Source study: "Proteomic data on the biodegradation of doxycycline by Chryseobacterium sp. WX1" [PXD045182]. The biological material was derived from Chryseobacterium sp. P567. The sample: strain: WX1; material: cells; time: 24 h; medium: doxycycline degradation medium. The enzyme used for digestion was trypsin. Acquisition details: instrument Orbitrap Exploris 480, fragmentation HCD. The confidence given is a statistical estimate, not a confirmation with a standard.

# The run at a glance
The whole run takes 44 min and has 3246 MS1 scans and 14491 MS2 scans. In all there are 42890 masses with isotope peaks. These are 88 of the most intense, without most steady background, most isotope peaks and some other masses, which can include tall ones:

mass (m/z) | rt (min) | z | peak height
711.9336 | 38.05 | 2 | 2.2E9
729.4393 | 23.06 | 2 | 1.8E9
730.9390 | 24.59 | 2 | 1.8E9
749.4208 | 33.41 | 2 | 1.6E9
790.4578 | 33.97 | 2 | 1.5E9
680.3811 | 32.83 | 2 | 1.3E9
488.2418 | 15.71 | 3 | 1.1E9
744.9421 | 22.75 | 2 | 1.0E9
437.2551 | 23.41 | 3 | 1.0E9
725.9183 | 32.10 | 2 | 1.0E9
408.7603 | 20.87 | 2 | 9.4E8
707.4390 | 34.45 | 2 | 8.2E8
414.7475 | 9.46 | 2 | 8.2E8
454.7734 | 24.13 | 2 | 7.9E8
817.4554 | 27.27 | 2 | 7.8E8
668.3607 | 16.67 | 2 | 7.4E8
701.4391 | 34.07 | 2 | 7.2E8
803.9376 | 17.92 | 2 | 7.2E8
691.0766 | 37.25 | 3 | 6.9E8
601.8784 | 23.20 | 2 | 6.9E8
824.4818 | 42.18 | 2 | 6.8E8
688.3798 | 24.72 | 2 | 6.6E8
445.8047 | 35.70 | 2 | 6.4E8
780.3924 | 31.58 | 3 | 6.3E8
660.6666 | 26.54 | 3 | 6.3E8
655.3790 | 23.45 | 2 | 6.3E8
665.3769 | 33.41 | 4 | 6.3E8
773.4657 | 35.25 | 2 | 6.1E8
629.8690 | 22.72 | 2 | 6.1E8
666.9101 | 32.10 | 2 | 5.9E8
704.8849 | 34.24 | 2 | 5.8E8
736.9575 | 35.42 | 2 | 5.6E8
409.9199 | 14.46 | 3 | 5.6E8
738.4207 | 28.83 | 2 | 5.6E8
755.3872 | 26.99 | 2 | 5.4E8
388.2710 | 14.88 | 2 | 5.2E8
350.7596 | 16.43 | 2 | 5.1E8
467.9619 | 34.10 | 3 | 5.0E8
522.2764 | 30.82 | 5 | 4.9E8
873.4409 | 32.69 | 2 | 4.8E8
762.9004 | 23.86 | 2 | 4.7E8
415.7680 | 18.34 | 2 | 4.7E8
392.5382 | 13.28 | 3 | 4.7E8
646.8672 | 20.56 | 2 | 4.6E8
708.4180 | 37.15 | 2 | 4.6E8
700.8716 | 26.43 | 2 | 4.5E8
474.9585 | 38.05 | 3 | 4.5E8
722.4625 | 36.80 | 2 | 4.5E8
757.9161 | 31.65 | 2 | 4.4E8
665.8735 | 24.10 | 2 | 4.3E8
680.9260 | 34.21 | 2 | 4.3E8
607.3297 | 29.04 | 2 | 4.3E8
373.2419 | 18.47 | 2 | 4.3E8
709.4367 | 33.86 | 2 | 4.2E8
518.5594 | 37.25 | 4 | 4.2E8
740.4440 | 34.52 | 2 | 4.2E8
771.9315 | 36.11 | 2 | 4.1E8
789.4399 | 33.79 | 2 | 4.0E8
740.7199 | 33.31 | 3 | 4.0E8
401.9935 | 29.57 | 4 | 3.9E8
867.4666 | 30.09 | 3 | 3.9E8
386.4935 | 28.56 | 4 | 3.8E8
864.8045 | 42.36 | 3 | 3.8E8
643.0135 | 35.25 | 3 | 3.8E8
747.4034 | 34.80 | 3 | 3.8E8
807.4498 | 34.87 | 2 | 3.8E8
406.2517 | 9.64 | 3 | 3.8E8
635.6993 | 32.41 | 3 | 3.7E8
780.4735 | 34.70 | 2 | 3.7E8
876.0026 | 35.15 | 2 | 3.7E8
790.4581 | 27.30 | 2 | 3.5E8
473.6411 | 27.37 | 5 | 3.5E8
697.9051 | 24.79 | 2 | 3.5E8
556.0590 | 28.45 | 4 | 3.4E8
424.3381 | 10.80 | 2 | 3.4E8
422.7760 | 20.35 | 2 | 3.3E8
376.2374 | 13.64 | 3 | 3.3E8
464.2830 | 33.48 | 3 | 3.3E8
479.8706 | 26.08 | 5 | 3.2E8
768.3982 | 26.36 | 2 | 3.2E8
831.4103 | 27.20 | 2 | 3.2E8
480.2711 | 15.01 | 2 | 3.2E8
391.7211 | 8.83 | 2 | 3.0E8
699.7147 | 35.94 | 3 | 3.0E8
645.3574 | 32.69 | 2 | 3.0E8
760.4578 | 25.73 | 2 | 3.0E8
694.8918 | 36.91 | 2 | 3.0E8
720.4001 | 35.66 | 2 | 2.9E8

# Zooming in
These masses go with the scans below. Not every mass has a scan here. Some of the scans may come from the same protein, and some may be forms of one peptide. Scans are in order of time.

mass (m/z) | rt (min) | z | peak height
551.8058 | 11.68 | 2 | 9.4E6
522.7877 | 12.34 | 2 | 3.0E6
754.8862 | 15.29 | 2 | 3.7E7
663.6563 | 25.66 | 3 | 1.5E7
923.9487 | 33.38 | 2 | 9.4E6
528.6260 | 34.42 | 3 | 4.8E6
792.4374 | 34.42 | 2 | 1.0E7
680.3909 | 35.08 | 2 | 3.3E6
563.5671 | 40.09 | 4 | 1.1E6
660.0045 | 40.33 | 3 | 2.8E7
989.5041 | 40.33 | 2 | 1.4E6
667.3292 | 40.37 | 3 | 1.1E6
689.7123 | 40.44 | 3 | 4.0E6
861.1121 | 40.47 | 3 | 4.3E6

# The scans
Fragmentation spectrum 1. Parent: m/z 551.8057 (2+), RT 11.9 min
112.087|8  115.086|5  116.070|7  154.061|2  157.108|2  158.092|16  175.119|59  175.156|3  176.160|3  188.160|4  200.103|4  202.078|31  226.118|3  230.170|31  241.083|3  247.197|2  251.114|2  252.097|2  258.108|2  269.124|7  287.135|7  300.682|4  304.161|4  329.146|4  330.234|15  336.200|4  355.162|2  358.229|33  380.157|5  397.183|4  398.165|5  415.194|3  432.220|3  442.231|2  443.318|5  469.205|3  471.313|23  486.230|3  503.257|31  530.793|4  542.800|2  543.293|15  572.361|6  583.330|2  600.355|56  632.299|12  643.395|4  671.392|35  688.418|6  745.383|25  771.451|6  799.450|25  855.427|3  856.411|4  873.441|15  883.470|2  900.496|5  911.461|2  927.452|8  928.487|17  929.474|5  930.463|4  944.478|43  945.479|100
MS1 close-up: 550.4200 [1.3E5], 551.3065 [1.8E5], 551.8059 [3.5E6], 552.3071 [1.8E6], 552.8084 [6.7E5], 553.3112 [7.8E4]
Peptide candidates: {"(+229.16)-QIEAQER": 0.99}
From: Polyribonucleotide nucleotidyltransferase (pnp, A0A411DQJ8, Chryseobacterium indologenes)
Peak labels:
m/z 112.087: immonium R-NH3
m/z 157.108: y1-H2O
m/z 158.092: y1-NH3
m/z 175.119: y1
m/z 200.103: internal AQ
m/z 230.170: tag ion
m/z 258.108: internal QE
m/z 287.135: y2-NH3
m/z 304.161: y2
m/z 329.146: internal EAQ
m/z 330.234: a1
m/z 358.229: b1
m/z 415.194: y3-NH3
m/z 432.220: y3
m/z 442.231: internal IEAQ
m/z 443.318: a2
m/z 471.313: b2
m/z 486.230: y4-NH3
m/z 503.257: y4
m/z 542.800: precursor-H2O²⁺
m/z 543.293: precursor-NH3²⁺
m/z 572.361: a3
m/z 583.330: b3-NH3
m/z 600.355: b3
m/z 632.299: y5
m/z 643.395: a4
m/z 671.392: b4
m/z 745.383: y6
m/z 771.451: a5
m/z 799.450: b5
m/z 900.496: a6
m/z 911.461: b6-NH3
m/z 928.487: b6

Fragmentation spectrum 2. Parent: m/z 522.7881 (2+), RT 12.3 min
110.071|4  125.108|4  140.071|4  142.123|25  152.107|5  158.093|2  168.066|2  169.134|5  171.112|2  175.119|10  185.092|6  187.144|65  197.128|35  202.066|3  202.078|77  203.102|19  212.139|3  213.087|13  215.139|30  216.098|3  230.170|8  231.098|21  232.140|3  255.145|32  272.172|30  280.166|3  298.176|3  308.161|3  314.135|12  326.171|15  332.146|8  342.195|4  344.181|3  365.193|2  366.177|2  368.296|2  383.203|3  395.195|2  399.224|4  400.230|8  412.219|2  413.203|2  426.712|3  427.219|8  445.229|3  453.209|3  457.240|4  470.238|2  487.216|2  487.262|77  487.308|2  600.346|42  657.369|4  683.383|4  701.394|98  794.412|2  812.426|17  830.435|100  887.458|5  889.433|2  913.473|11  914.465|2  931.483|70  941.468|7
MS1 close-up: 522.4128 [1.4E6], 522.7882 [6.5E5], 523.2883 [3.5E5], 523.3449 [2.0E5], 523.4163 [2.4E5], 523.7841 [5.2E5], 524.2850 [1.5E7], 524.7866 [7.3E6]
Peptide candidates: {"ITETISQPR": 0.99}
From: Polyribonucleotide nucleotidyltransferase (pnp, A0A411DQJ8, Chryseobacterium indologenes)
Peak labels:
m/z 158.093: y1-NH3
m/z 175.119: y1
m/z 187.144: a2
m/z 197.128: b2-H2O
m/z 203.102: internal TE-CO
m/z 213.087: internal TE-H2O
m/z 215.139: b2
m/z 216.098: internal SQ
m/z 231.098: internal TE
m/z 255.145: y2-NH3
m/z 272.172: y2
m/z 314.135: internal TET-H2O
m/z 326.171: b3-H2O
m/z 332.146: internal TET
m/z 342.195: y6-H2O²⁺
m/z 344.181: b3
m/z 383.203: y3-NH3
m/z 400.230: y3
m/z 427.219: b4-H2O
m/z 445.229: b4
m/z 457.240: y8-H2O²⁺
m/z 470.238: y4-NH3
m/z 487.262: y4
m/z 600.346: y5
m/z 683.383: y6-H2O
m/z 701.394: y6
m/z 812.426: y7-H2O
m/z 830.435: y7
m/z 913.473: y8-H2O
m/z 914.465: y8-NH3
m/z 931.483: y8

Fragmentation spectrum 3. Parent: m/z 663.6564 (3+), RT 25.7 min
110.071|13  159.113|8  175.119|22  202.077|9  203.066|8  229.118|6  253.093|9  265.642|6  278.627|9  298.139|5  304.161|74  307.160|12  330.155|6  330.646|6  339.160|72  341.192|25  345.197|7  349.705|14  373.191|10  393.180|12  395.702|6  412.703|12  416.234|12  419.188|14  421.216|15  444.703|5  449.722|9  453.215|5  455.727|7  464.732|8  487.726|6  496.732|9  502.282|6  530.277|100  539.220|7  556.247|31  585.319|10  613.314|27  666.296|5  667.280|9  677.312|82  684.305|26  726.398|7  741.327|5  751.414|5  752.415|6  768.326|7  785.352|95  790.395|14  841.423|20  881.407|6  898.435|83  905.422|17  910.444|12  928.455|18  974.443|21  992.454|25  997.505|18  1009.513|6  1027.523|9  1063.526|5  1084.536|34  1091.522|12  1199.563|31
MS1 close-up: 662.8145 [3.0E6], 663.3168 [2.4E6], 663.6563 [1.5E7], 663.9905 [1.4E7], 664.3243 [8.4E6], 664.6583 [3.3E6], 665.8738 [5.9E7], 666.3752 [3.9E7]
Peptide candidates: {"(+229.16)-DANM(+15.99)IDSVITQHDER": 0.99}
From: Polyribonucleotide nucleotidyltransferase (pnp, A0A411DQJ8, Chryseobacterium indologenes)
Peak labels:
m/z 110.071: immonium H
m/z 175.119: y1
m/z 203.066: internal DS
m/z 229.118: internal ID
m/z 253.093: internal HD
m/z 278.627: y4²⁺
m/z 304.161: y2
m/z 345.197: b1
m/z 393.180: y6²⁺
m/z 416.234: b2
m/z 419.188: y3
m/z 449.722: y7²⁺
m/z 502.282: a3
m/z 530.277: b3
m/z 539.220: y4-NH3
m/z 556.247: y4
m/z 613.314: b4-CH4SO
m/z 666.296: y5-H2O
m/z 667.280: y5-NH3
m/z 677.312: b4
m/z 684.305: y5
m/z 726.398: b5-CH4SO
m/z 768.326: y6-NH3
m/z 785.352: y6
m/z 790.395: b5
m/z 841.423: b6-CH4SO
m/z 881.407: y7-NH3
m/z 898.435: y7
m/z 905.422: b6
m/z 928.455: b7-CH4SO
m/z 974.443: b7-H2O
m/z 992.454: b7
m/z 997.505: y8
m/z 1027.523: b8-CH4SO
m/z 1063.526: a8
m/z 1084.536: y9
m/z 1091.522: b8
m/z 1199.563: y10

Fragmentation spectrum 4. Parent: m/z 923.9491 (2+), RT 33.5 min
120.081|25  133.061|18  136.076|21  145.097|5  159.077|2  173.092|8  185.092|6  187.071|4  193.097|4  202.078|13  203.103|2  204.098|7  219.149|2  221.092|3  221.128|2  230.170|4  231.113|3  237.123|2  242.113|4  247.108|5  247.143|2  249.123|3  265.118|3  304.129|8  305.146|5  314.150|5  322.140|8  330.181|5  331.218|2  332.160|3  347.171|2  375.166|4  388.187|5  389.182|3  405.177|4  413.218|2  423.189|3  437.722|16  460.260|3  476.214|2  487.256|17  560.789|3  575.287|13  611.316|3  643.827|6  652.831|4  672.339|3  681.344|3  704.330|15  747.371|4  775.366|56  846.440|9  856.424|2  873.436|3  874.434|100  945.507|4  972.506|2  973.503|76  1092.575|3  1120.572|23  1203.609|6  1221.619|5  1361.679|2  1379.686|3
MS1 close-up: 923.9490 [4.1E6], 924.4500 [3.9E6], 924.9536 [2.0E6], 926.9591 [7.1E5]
Peptide candidates: {"(+229.16)-TEDEAVVFTTGYTAN": 0.99}
From: Aminotransferase class I/II-fold pyridoxal phosphate-dependent enzyme (EU348_21135, A0A411DT26, Chryseobacterium indologenes)
Peak labels:
m/z 120.081: immonium F
m/z 133.061: y1
m/z 136.076: immonium Y
m/z 145.097: internal TA-CO
m/z 159.077: internal TG
m/z 173.092: internal TA
m/z 185.092: internal TT-H2O
m/z 187.071: y2-NH3
m/z 193.097: internal GY-CO
m/z 203.103: internal TT
m/z 204.098: y2
m/z 219.149: internal VF-CO
m/z 221.092: internal GY
m/z 221.128: internal FT-CO
m/z 230.170: tag ion
m/z 231.113: internal FT-H2O
m/z 237.123: internal YT-CO
m/z 247.108: internal YT-H2O
m/z 247.143: internal VF
m/z 249.123: internal FT
m/z 265.118: internal YT
m/z 304.129: internal TGY-H2O
m/z 305.146: y3
m/z 322.140: internal TGY
m/z 331.218: b1
m/z 423.189: internal TTGY
m/z 460.260: b2
m/z 575.287: b3
m/z 704.330: b4
m/z 747.371: a5
m/z 775.366: b5
m/z 846.440: a6
m/z 856.424: b6-H2O
m/z 874.434: b6
m/z 945.507: a7
m/z 973.503: b7
m/z 1092.575: a8
m/z 1120.572: b8
m/z 1203.609: b9-H2O
m/z 1221.619: b9
m/z 1361.679: b11-H2O
m/z 1379.686: b11

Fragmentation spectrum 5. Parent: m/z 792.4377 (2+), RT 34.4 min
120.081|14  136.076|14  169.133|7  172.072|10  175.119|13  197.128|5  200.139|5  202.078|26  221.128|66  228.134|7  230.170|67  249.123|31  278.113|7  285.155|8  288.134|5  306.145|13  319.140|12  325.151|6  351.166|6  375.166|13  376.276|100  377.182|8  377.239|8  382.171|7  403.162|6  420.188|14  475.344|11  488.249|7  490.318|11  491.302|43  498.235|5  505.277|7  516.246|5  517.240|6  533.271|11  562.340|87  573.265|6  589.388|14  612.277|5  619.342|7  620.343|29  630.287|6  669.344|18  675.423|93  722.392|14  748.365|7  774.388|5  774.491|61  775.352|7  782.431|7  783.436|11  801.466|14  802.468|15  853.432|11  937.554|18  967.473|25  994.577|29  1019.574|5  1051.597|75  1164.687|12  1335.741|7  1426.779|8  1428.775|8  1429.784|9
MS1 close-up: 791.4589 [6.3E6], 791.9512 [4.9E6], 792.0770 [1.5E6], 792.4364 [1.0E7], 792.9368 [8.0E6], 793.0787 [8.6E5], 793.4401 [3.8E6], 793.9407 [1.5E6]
Peptide candidates: {"TFGNLGGYVIADK(+229.16)": 0.99}
From: Aminotransferase class I/II-fold pyridoxal phosphate-dependent enzyme (EU348_21135, A0A411DT26, Chryseobacterium indologenes)
Peak labels:
m/z 120.081: immonium F
m/z 136.076: immonium Y
m/z 172.072: internal GN
m/z 200.139: internal NL-CO
m/z 221.128: a2
m/z 228.134: internal NL
m/z 230.170: tag ion
m/z 249.123: b2
m/z 278.113: internal GGY
m/z 285.155: internal GNL
m/z 288.134: b3-H2O
m/z 306.145: b3
m/z 319.140: internal FGN
m/z 376.276: y1
m/z 377.182: internal GGYV
m/z 403.162: b4-NH3
m/z 420.188: b4
m/z 491.302: y2
m/z 505.277: a5
m/z 516.246: b5-NH3
m/z 533.271: b5
m/z 562.340: y3
m/z 573.265: b6-NH3
m/z 630.287: b7-NH3
m/z 675.423: y4
m/z 774.491: y5
m/z 783.436: precursor-H2O²⁺
m/z 937.554: y6
m/z 994.577: y7
m/z 1051.597: y8
m/z 1164.687: y9
m/z 1335.741: y11

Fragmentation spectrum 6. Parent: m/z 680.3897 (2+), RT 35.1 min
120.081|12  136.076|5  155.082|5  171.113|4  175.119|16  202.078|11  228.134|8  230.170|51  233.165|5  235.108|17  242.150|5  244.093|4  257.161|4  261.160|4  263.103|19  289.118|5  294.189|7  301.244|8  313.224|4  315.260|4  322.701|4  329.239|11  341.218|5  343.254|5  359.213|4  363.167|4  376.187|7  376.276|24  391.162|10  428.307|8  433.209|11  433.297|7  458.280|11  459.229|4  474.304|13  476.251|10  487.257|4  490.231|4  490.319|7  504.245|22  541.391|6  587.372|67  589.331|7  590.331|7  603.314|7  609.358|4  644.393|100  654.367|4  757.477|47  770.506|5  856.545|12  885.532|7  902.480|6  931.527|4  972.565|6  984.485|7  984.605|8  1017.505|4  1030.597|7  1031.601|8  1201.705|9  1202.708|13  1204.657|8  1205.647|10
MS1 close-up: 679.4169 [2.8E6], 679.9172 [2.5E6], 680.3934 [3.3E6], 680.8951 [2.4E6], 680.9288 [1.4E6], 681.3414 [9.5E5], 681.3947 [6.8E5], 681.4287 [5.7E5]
Peptide candidates: {"DFIGAVIGPGGK(+229.16)": 0.90}
From: Polyribonucleotide nucleotidyltransferase (pnp, A0A411DQJ8, Chryseobacterium indologenes)
Peak labels:
m/z 120.081: immonium F
m/z 155.082: internal GP
m/z 171.113: internal IG
m/z 228.134: internal GAV
m/z 230.170: tag ion
m/z 233.165: internal FI-CO
m/z 235.108: a2
m/z 242.150: internal IGA
m/z 261.160: internal FI
m/z 263.103: b2
m/z 341.218: internal IGAV
m/z 376.187: b3
m/z 376.276: y1
m/z 433.209: b4
m/z 433.297: y2
m/z 476.251: a5
m/z 490.319: y3
m/z 504.245: b5
m/z 587.372: y4
m/z 603.314: b6
m/z 644.393: y5
m/z 757.477: y6
m/z 856.545: y7
m/z 984.605: y9

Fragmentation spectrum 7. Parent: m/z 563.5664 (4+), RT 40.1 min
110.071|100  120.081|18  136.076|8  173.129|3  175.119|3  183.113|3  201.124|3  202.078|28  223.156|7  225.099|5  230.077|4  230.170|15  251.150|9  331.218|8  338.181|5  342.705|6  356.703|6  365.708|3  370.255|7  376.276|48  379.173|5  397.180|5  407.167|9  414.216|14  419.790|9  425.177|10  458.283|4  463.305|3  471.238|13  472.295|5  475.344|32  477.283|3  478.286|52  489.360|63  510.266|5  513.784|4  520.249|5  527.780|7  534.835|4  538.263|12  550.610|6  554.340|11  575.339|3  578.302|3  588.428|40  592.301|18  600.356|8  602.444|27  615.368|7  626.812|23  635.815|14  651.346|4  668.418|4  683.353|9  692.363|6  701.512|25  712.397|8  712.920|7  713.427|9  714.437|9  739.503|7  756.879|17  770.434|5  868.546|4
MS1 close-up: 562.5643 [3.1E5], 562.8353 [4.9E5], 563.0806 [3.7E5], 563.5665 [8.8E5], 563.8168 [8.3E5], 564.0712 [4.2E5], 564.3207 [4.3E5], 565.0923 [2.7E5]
Peptide candidates: {"(+229.16)-TFPHN(+0.98)NLESLEHILK(+229.16)": 0.95}
From: Aminotransferase class I/II-fold pyridoxal phosphate-dependent enzyme (EU348_21135, A0A411DT26, Chryseobacterium indologenes)
Peak labels:
m/z 110.071: immonium H
m/z 120.081: immonium F
m/z 173.129: internal SL-CO
m/z 183.113: internal SL-H2O
m/z 201.124: internal SL
m/z 223.156: internal HI-CO
m/z 230.077: internal N(+0.98)N
m/z 230.170: tag ion
m/z 251.150: internal HI
m/z 331.218: b1
m/z 356.703: b4²⁺
m/z 370.255: y4²⁺
m/z 376.276: y1
m/z 414.216: b5²⁺
m/z 471.238: b6²⁺
m/z 478.286: b2
m/z 489.360: y2
m/z 527.780: b7²⁺
m/z 534.835: y7²⁺
m/z 550.610: b12³⁺
m/z 575.339: b3
m/z 592.301: b8²⁺
m/z 602.444: y3
m/z 626.812: b9-H2O²⁺
m/z 635.815: b9²⁺
m/z 683.353: b10-H2O²⁺
m/z 692.363: b10²⁺
m/z 712.397: b4
m/z 712.920: y10²⁺
m/z 713.427: y10²⁺ isotope
m/z 739.503: y4
m/z 756.879: b11²⁺
m/z 770.434: y11²⁺
m/z 868.546: y5

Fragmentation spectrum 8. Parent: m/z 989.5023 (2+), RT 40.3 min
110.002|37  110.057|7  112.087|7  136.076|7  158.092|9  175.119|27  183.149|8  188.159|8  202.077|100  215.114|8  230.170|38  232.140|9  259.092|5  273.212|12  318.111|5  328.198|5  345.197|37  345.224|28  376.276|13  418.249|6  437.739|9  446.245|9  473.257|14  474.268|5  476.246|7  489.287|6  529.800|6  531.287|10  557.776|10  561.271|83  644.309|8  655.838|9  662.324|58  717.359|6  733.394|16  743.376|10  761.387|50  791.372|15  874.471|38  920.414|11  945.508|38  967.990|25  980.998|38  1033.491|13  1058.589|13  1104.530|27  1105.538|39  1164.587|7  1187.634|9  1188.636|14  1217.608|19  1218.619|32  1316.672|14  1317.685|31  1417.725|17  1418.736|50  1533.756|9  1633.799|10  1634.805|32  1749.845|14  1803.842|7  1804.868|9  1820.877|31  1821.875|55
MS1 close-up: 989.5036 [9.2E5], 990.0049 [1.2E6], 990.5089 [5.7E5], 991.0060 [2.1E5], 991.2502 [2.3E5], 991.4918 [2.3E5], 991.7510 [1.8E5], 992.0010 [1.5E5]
Peptide candidates: {"(+229.16)-DTDTVIAIEEMGEIGR": 0.99}
From: Polyribonucleotide nucleotidyltransferase (pnp, A0A411DQJ8, Chryseobacterium indologenes)
Peak labels:
m/z 112.087: immonium R-NH3
m/z 158.092: y1-NH3
m/z 175.119: y1
m/z 215.114: y2-NH3
m/z 230.170: tag ion
m/z 232.140: y2
m/z 259.092: internal EE
m/z 318.111: internal EMG
m/z 328.198: y3-NH3
m/z 345.197: b1
m/z 345.224: y3
m/z 418.249: a2
m/z 446.245: b2
m/z 474.268: y4
m/z 531.287: y5
m/z 561.271: b3
m/z 644.309: b4-H2O
m/z 662.324: b4
m/z 733.394: a5
m/z 743.376: b5-H2O
m/z 761.387: b5
m/z 791.372: y7
m/z 874.471: b6
m/z 920.414: y8
m/z 945.508: b7
m/z 980.998: precursor-NH3²⁺
m/z 1033.491: y9
m/z 1058.589: b8
m/z 1104.530: y10
m/z 1187.634: b9
m/z 1188.636: b9 isotope
m/z 1217.608: y11
m/z 1316.672: b10
m/z 1417.725: y13

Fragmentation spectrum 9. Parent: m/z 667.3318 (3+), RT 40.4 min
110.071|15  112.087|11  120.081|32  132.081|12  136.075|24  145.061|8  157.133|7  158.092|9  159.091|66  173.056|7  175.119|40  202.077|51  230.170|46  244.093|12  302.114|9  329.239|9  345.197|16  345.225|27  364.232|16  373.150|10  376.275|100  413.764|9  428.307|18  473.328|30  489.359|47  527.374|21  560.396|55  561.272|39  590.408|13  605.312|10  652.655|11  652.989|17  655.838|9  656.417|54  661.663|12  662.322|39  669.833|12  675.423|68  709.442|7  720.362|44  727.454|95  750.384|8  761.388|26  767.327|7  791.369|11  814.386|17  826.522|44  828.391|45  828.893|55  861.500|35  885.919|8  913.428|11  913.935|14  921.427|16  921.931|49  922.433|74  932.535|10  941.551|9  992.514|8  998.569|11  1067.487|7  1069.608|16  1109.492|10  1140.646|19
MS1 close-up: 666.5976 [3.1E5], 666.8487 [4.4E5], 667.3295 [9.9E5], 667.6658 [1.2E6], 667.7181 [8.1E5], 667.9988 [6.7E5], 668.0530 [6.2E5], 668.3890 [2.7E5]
Peptide candidates: {"(+229.16)-DTDTVIAIEEMGEIGR plus a sodium ion in place of a proton (+21.982 Da), site not determined": 0.40}
From: Polyribonucleotide nucleotidyltransferase (pnp, A0A411DQJ8, Chryseobacterium indologenes), if the peptide is right
Peak labels:
m/z 112.087: immonium R-NH3
m/z 158.092: y1-NH3
m/z 175.119: y1
m/z 230.170: tag ion
m/z 345.197: b1
m/z 345.225: y3
m/z 561.272: b3
m/z 662.322: b4
m/z 669.833: y12²⁺
m/z 720.362: y13²⁺
m/z 761.388: b5
m/z 791.369: y7
m/z 828.391: y15²⁺
m/z 828.893: y15²⁺ isotope
m/z 1109.492: y10-NH3

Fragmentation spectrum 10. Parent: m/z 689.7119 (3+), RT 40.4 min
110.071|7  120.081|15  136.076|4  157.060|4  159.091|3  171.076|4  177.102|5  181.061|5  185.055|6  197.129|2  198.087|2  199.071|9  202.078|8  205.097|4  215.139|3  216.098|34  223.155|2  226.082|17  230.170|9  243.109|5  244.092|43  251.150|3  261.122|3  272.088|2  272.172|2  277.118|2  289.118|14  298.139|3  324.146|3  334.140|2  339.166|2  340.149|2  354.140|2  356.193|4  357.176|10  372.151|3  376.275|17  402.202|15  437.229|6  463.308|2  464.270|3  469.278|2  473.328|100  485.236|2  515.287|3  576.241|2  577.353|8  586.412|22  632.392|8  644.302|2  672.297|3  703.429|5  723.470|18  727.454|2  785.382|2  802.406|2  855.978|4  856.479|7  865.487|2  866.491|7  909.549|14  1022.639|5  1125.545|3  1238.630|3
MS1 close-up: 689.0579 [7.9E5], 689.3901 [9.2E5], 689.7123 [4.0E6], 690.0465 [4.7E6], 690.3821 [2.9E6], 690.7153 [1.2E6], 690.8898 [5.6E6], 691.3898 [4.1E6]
Peptide candidates: {"NEIGFENQLLWHLPK(+229.16)": 0.99}
From: Dihydrofolate reductase (EG352_18815, A0AAD1DWM1, Chryseobacterium indologenes)
Peak labels:
m/z 110.071: immonium H
m/z 120.081: immonium F
m/z 159.091: immonium W
m/z 177.102: internal GF-CO
m/z 205.097: internal GF
m/z 216.098: a2
m/z 223.155: internal HL-CO
m/z 226.082: b2-H2O
m/z 230.170: tag ion
m/z 243.109: internal NQ
m/z 244.092: b2
m/z 251.150: internal HL
m/z 277.118: internal FE
m/z 324.146: internal WH
m/z 334.140: internal GFE
m/z 339.166: b3-H2O
m/z 340.149: b3-NH3
m/z 354.140: internal ENQ-H2O
m/z 356.193: internal NQL
m/z 357.176: b3
m/z 372.151: internal ENQ
m/z 376.275: y1
m/z 437.229: internal LWH
m/z 469.278: internal NQLL
m/z 473.328: y2
m/z 485.236: internal ENQL
m/z 586.412: y3
m/z 632.392: y8²⁺
m/z 672.297: b6-H2O
m/z 723.470: y4
m/z 855.978: y12²⁺
m/z 856.479: y12²⁺ isotope
m/z 909.549: y5
m/z 1022.639: y6

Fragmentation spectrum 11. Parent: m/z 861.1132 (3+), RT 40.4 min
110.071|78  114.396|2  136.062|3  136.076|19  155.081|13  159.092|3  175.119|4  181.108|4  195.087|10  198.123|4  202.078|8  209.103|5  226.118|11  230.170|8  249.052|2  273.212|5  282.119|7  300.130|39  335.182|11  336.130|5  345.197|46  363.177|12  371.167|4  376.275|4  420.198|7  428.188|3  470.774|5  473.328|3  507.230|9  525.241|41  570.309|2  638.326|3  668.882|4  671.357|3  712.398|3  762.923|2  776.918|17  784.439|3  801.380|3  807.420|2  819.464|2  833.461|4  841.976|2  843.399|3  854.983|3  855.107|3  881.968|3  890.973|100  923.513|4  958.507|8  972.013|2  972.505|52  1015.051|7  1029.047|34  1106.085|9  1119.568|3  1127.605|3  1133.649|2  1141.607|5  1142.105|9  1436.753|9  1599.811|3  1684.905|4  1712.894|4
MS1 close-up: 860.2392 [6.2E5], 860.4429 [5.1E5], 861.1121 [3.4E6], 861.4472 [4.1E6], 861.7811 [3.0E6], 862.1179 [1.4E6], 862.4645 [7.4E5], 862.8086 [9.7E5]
Peptide candidates: {"(+229.16)-DPQTIRPIWSEIDYLPGAHGS": 0.99}
From: Polyribonucleotide nucleotidyltransferase (pnp, A0A411DQJ8, Chryseobacterium indologenes)
Peak labels:
m/z 110.071: immonium H
m/z 136.076: immonium Y
m/z 155.081: internal PG
m/z 159.092: immonium W
m/z 181.108: internal AH-CO
m/z 195.087: internal HG
m/z 198.123: internal PQ-CO
m/z 209.103: internal AH
m/z 226.118: internal PQ
m/z 230.170: tag ion
m/z 282.119: y3-H2O
m/z 300.130: y3
m/z 345.197: b1
m/z 363.177: internal PGAH
m/z 371.167: y4
m/z 420.198: internal PGAHG
m/z 428.188: y5
m/z 470.774: b6²⁺
m/z 507.230: y6-H2O
m/z 525.241: y6
m/z 570.309: b3
m/z 638.326: y7
m/z 668.882: b9²⁺
m/z 671.357: b4
m/z 712.398: b10²⁺
m/z 776.918: b11²⁺
m/z 784.439: b5
m/z 801.380: y8
m/z 833.461: b12²⁺
m/z 855.107: precursor-H2O³⁺
m/z 881.968: b13-H2O²⁺
m/z 890.973: b13²⁺
m/z 923.513: b6-NH3
m/z 972.505: b14²⁺
m/z 1029.047: b15²⁺
m/z 1106.085: b17²⁺
m/z 1133.649: b8-NH3
m/z 1141.607: b18²⁺
m/z 1142.105: b18²⁺ isotope

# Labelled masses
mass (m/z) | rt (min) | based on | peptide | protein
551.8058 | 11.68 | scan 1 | (+229.16)-QIEAQER | pnp
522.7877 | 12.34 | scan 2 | ITETISQPR | pnp
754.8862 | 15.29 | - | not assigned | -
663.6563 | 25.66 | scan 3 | (+229.16)-DANM(+15.99)IDSVITQHDER | pnp
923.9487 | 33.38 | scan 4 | (+229.16)-TEDEAVVFTTGYTAN | Aminotransferase class I/II-fold pyridoxal phosphate-dependent enzyme (A0A411DT26)
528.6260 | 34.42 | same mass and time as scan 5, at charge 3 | TFGNLGGYVIADK(+229.16) | Aminotransferase class I/II-fold pyridoxal phosphate-dependent enzyme (A0A411DT26)
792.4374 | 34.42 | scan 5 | TFGNLGGYVIADK(+229.16) | Aminotransferase class I/II-fold pyridoxal phosphate-dependent enzyme (A0A411DT26)
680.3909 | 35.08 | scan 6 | DFIGAVIGPGGK(+229.16) | pnp
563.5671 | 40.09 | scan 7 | (+229.16)-TFPHN(+0.98)NLESLEHILK(+229.16) | Aminotransferase class I/II-fold pyridoxal phosphate-dependent enzyme (A0A411DT26)
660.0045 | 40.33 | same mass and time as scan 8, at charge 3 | (+229.16)-DTDTVIAIEEMGEIGR | pnp
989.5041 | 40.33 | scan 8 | (+229.16)-DTDTVIAIEEMGEIGR | pnp
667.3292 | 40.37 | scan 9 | (+229.16)-DTDTVIAIEEMGEIGR with a sodium ion in place of a proton (+21.982 Da) (unlocalised) (only a guess) | pnp, if the peptide is right
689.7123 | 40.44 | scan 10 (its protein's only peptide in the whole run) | NEIGFENQLLWHLPK(+229.16) | Dihydrofolate reductase (A0AAD1DWM1) (rests on one peptide)
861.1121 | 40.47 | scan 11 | (+229.16)-DPQTIRPIWSEIDYLPGAHGS | pnp

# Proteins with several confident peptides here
- Scans 1, 2, 3, 6, 8 and 11: 6 peptides of Polyribonucleotide nucleotidyltransferase (pnp, A0A411DQJ8, Chryseobacterium indologenes). These scans cover residues 218-224, 328-348, 369-383, 545-553, 571-582 and 590-605 of its 751 residues. Scan 9 may belong here too.
- Scans 4, 5 and 7: 3 peptides of Aminotransferase class I/II-fold pyridoxal phosphate-dependent enzyme (EU348_21135, A0A411DT26, Chryseobacterium indologenes). These scans cover residues 125-139, 174-188 and 266-278 of its 418 residues.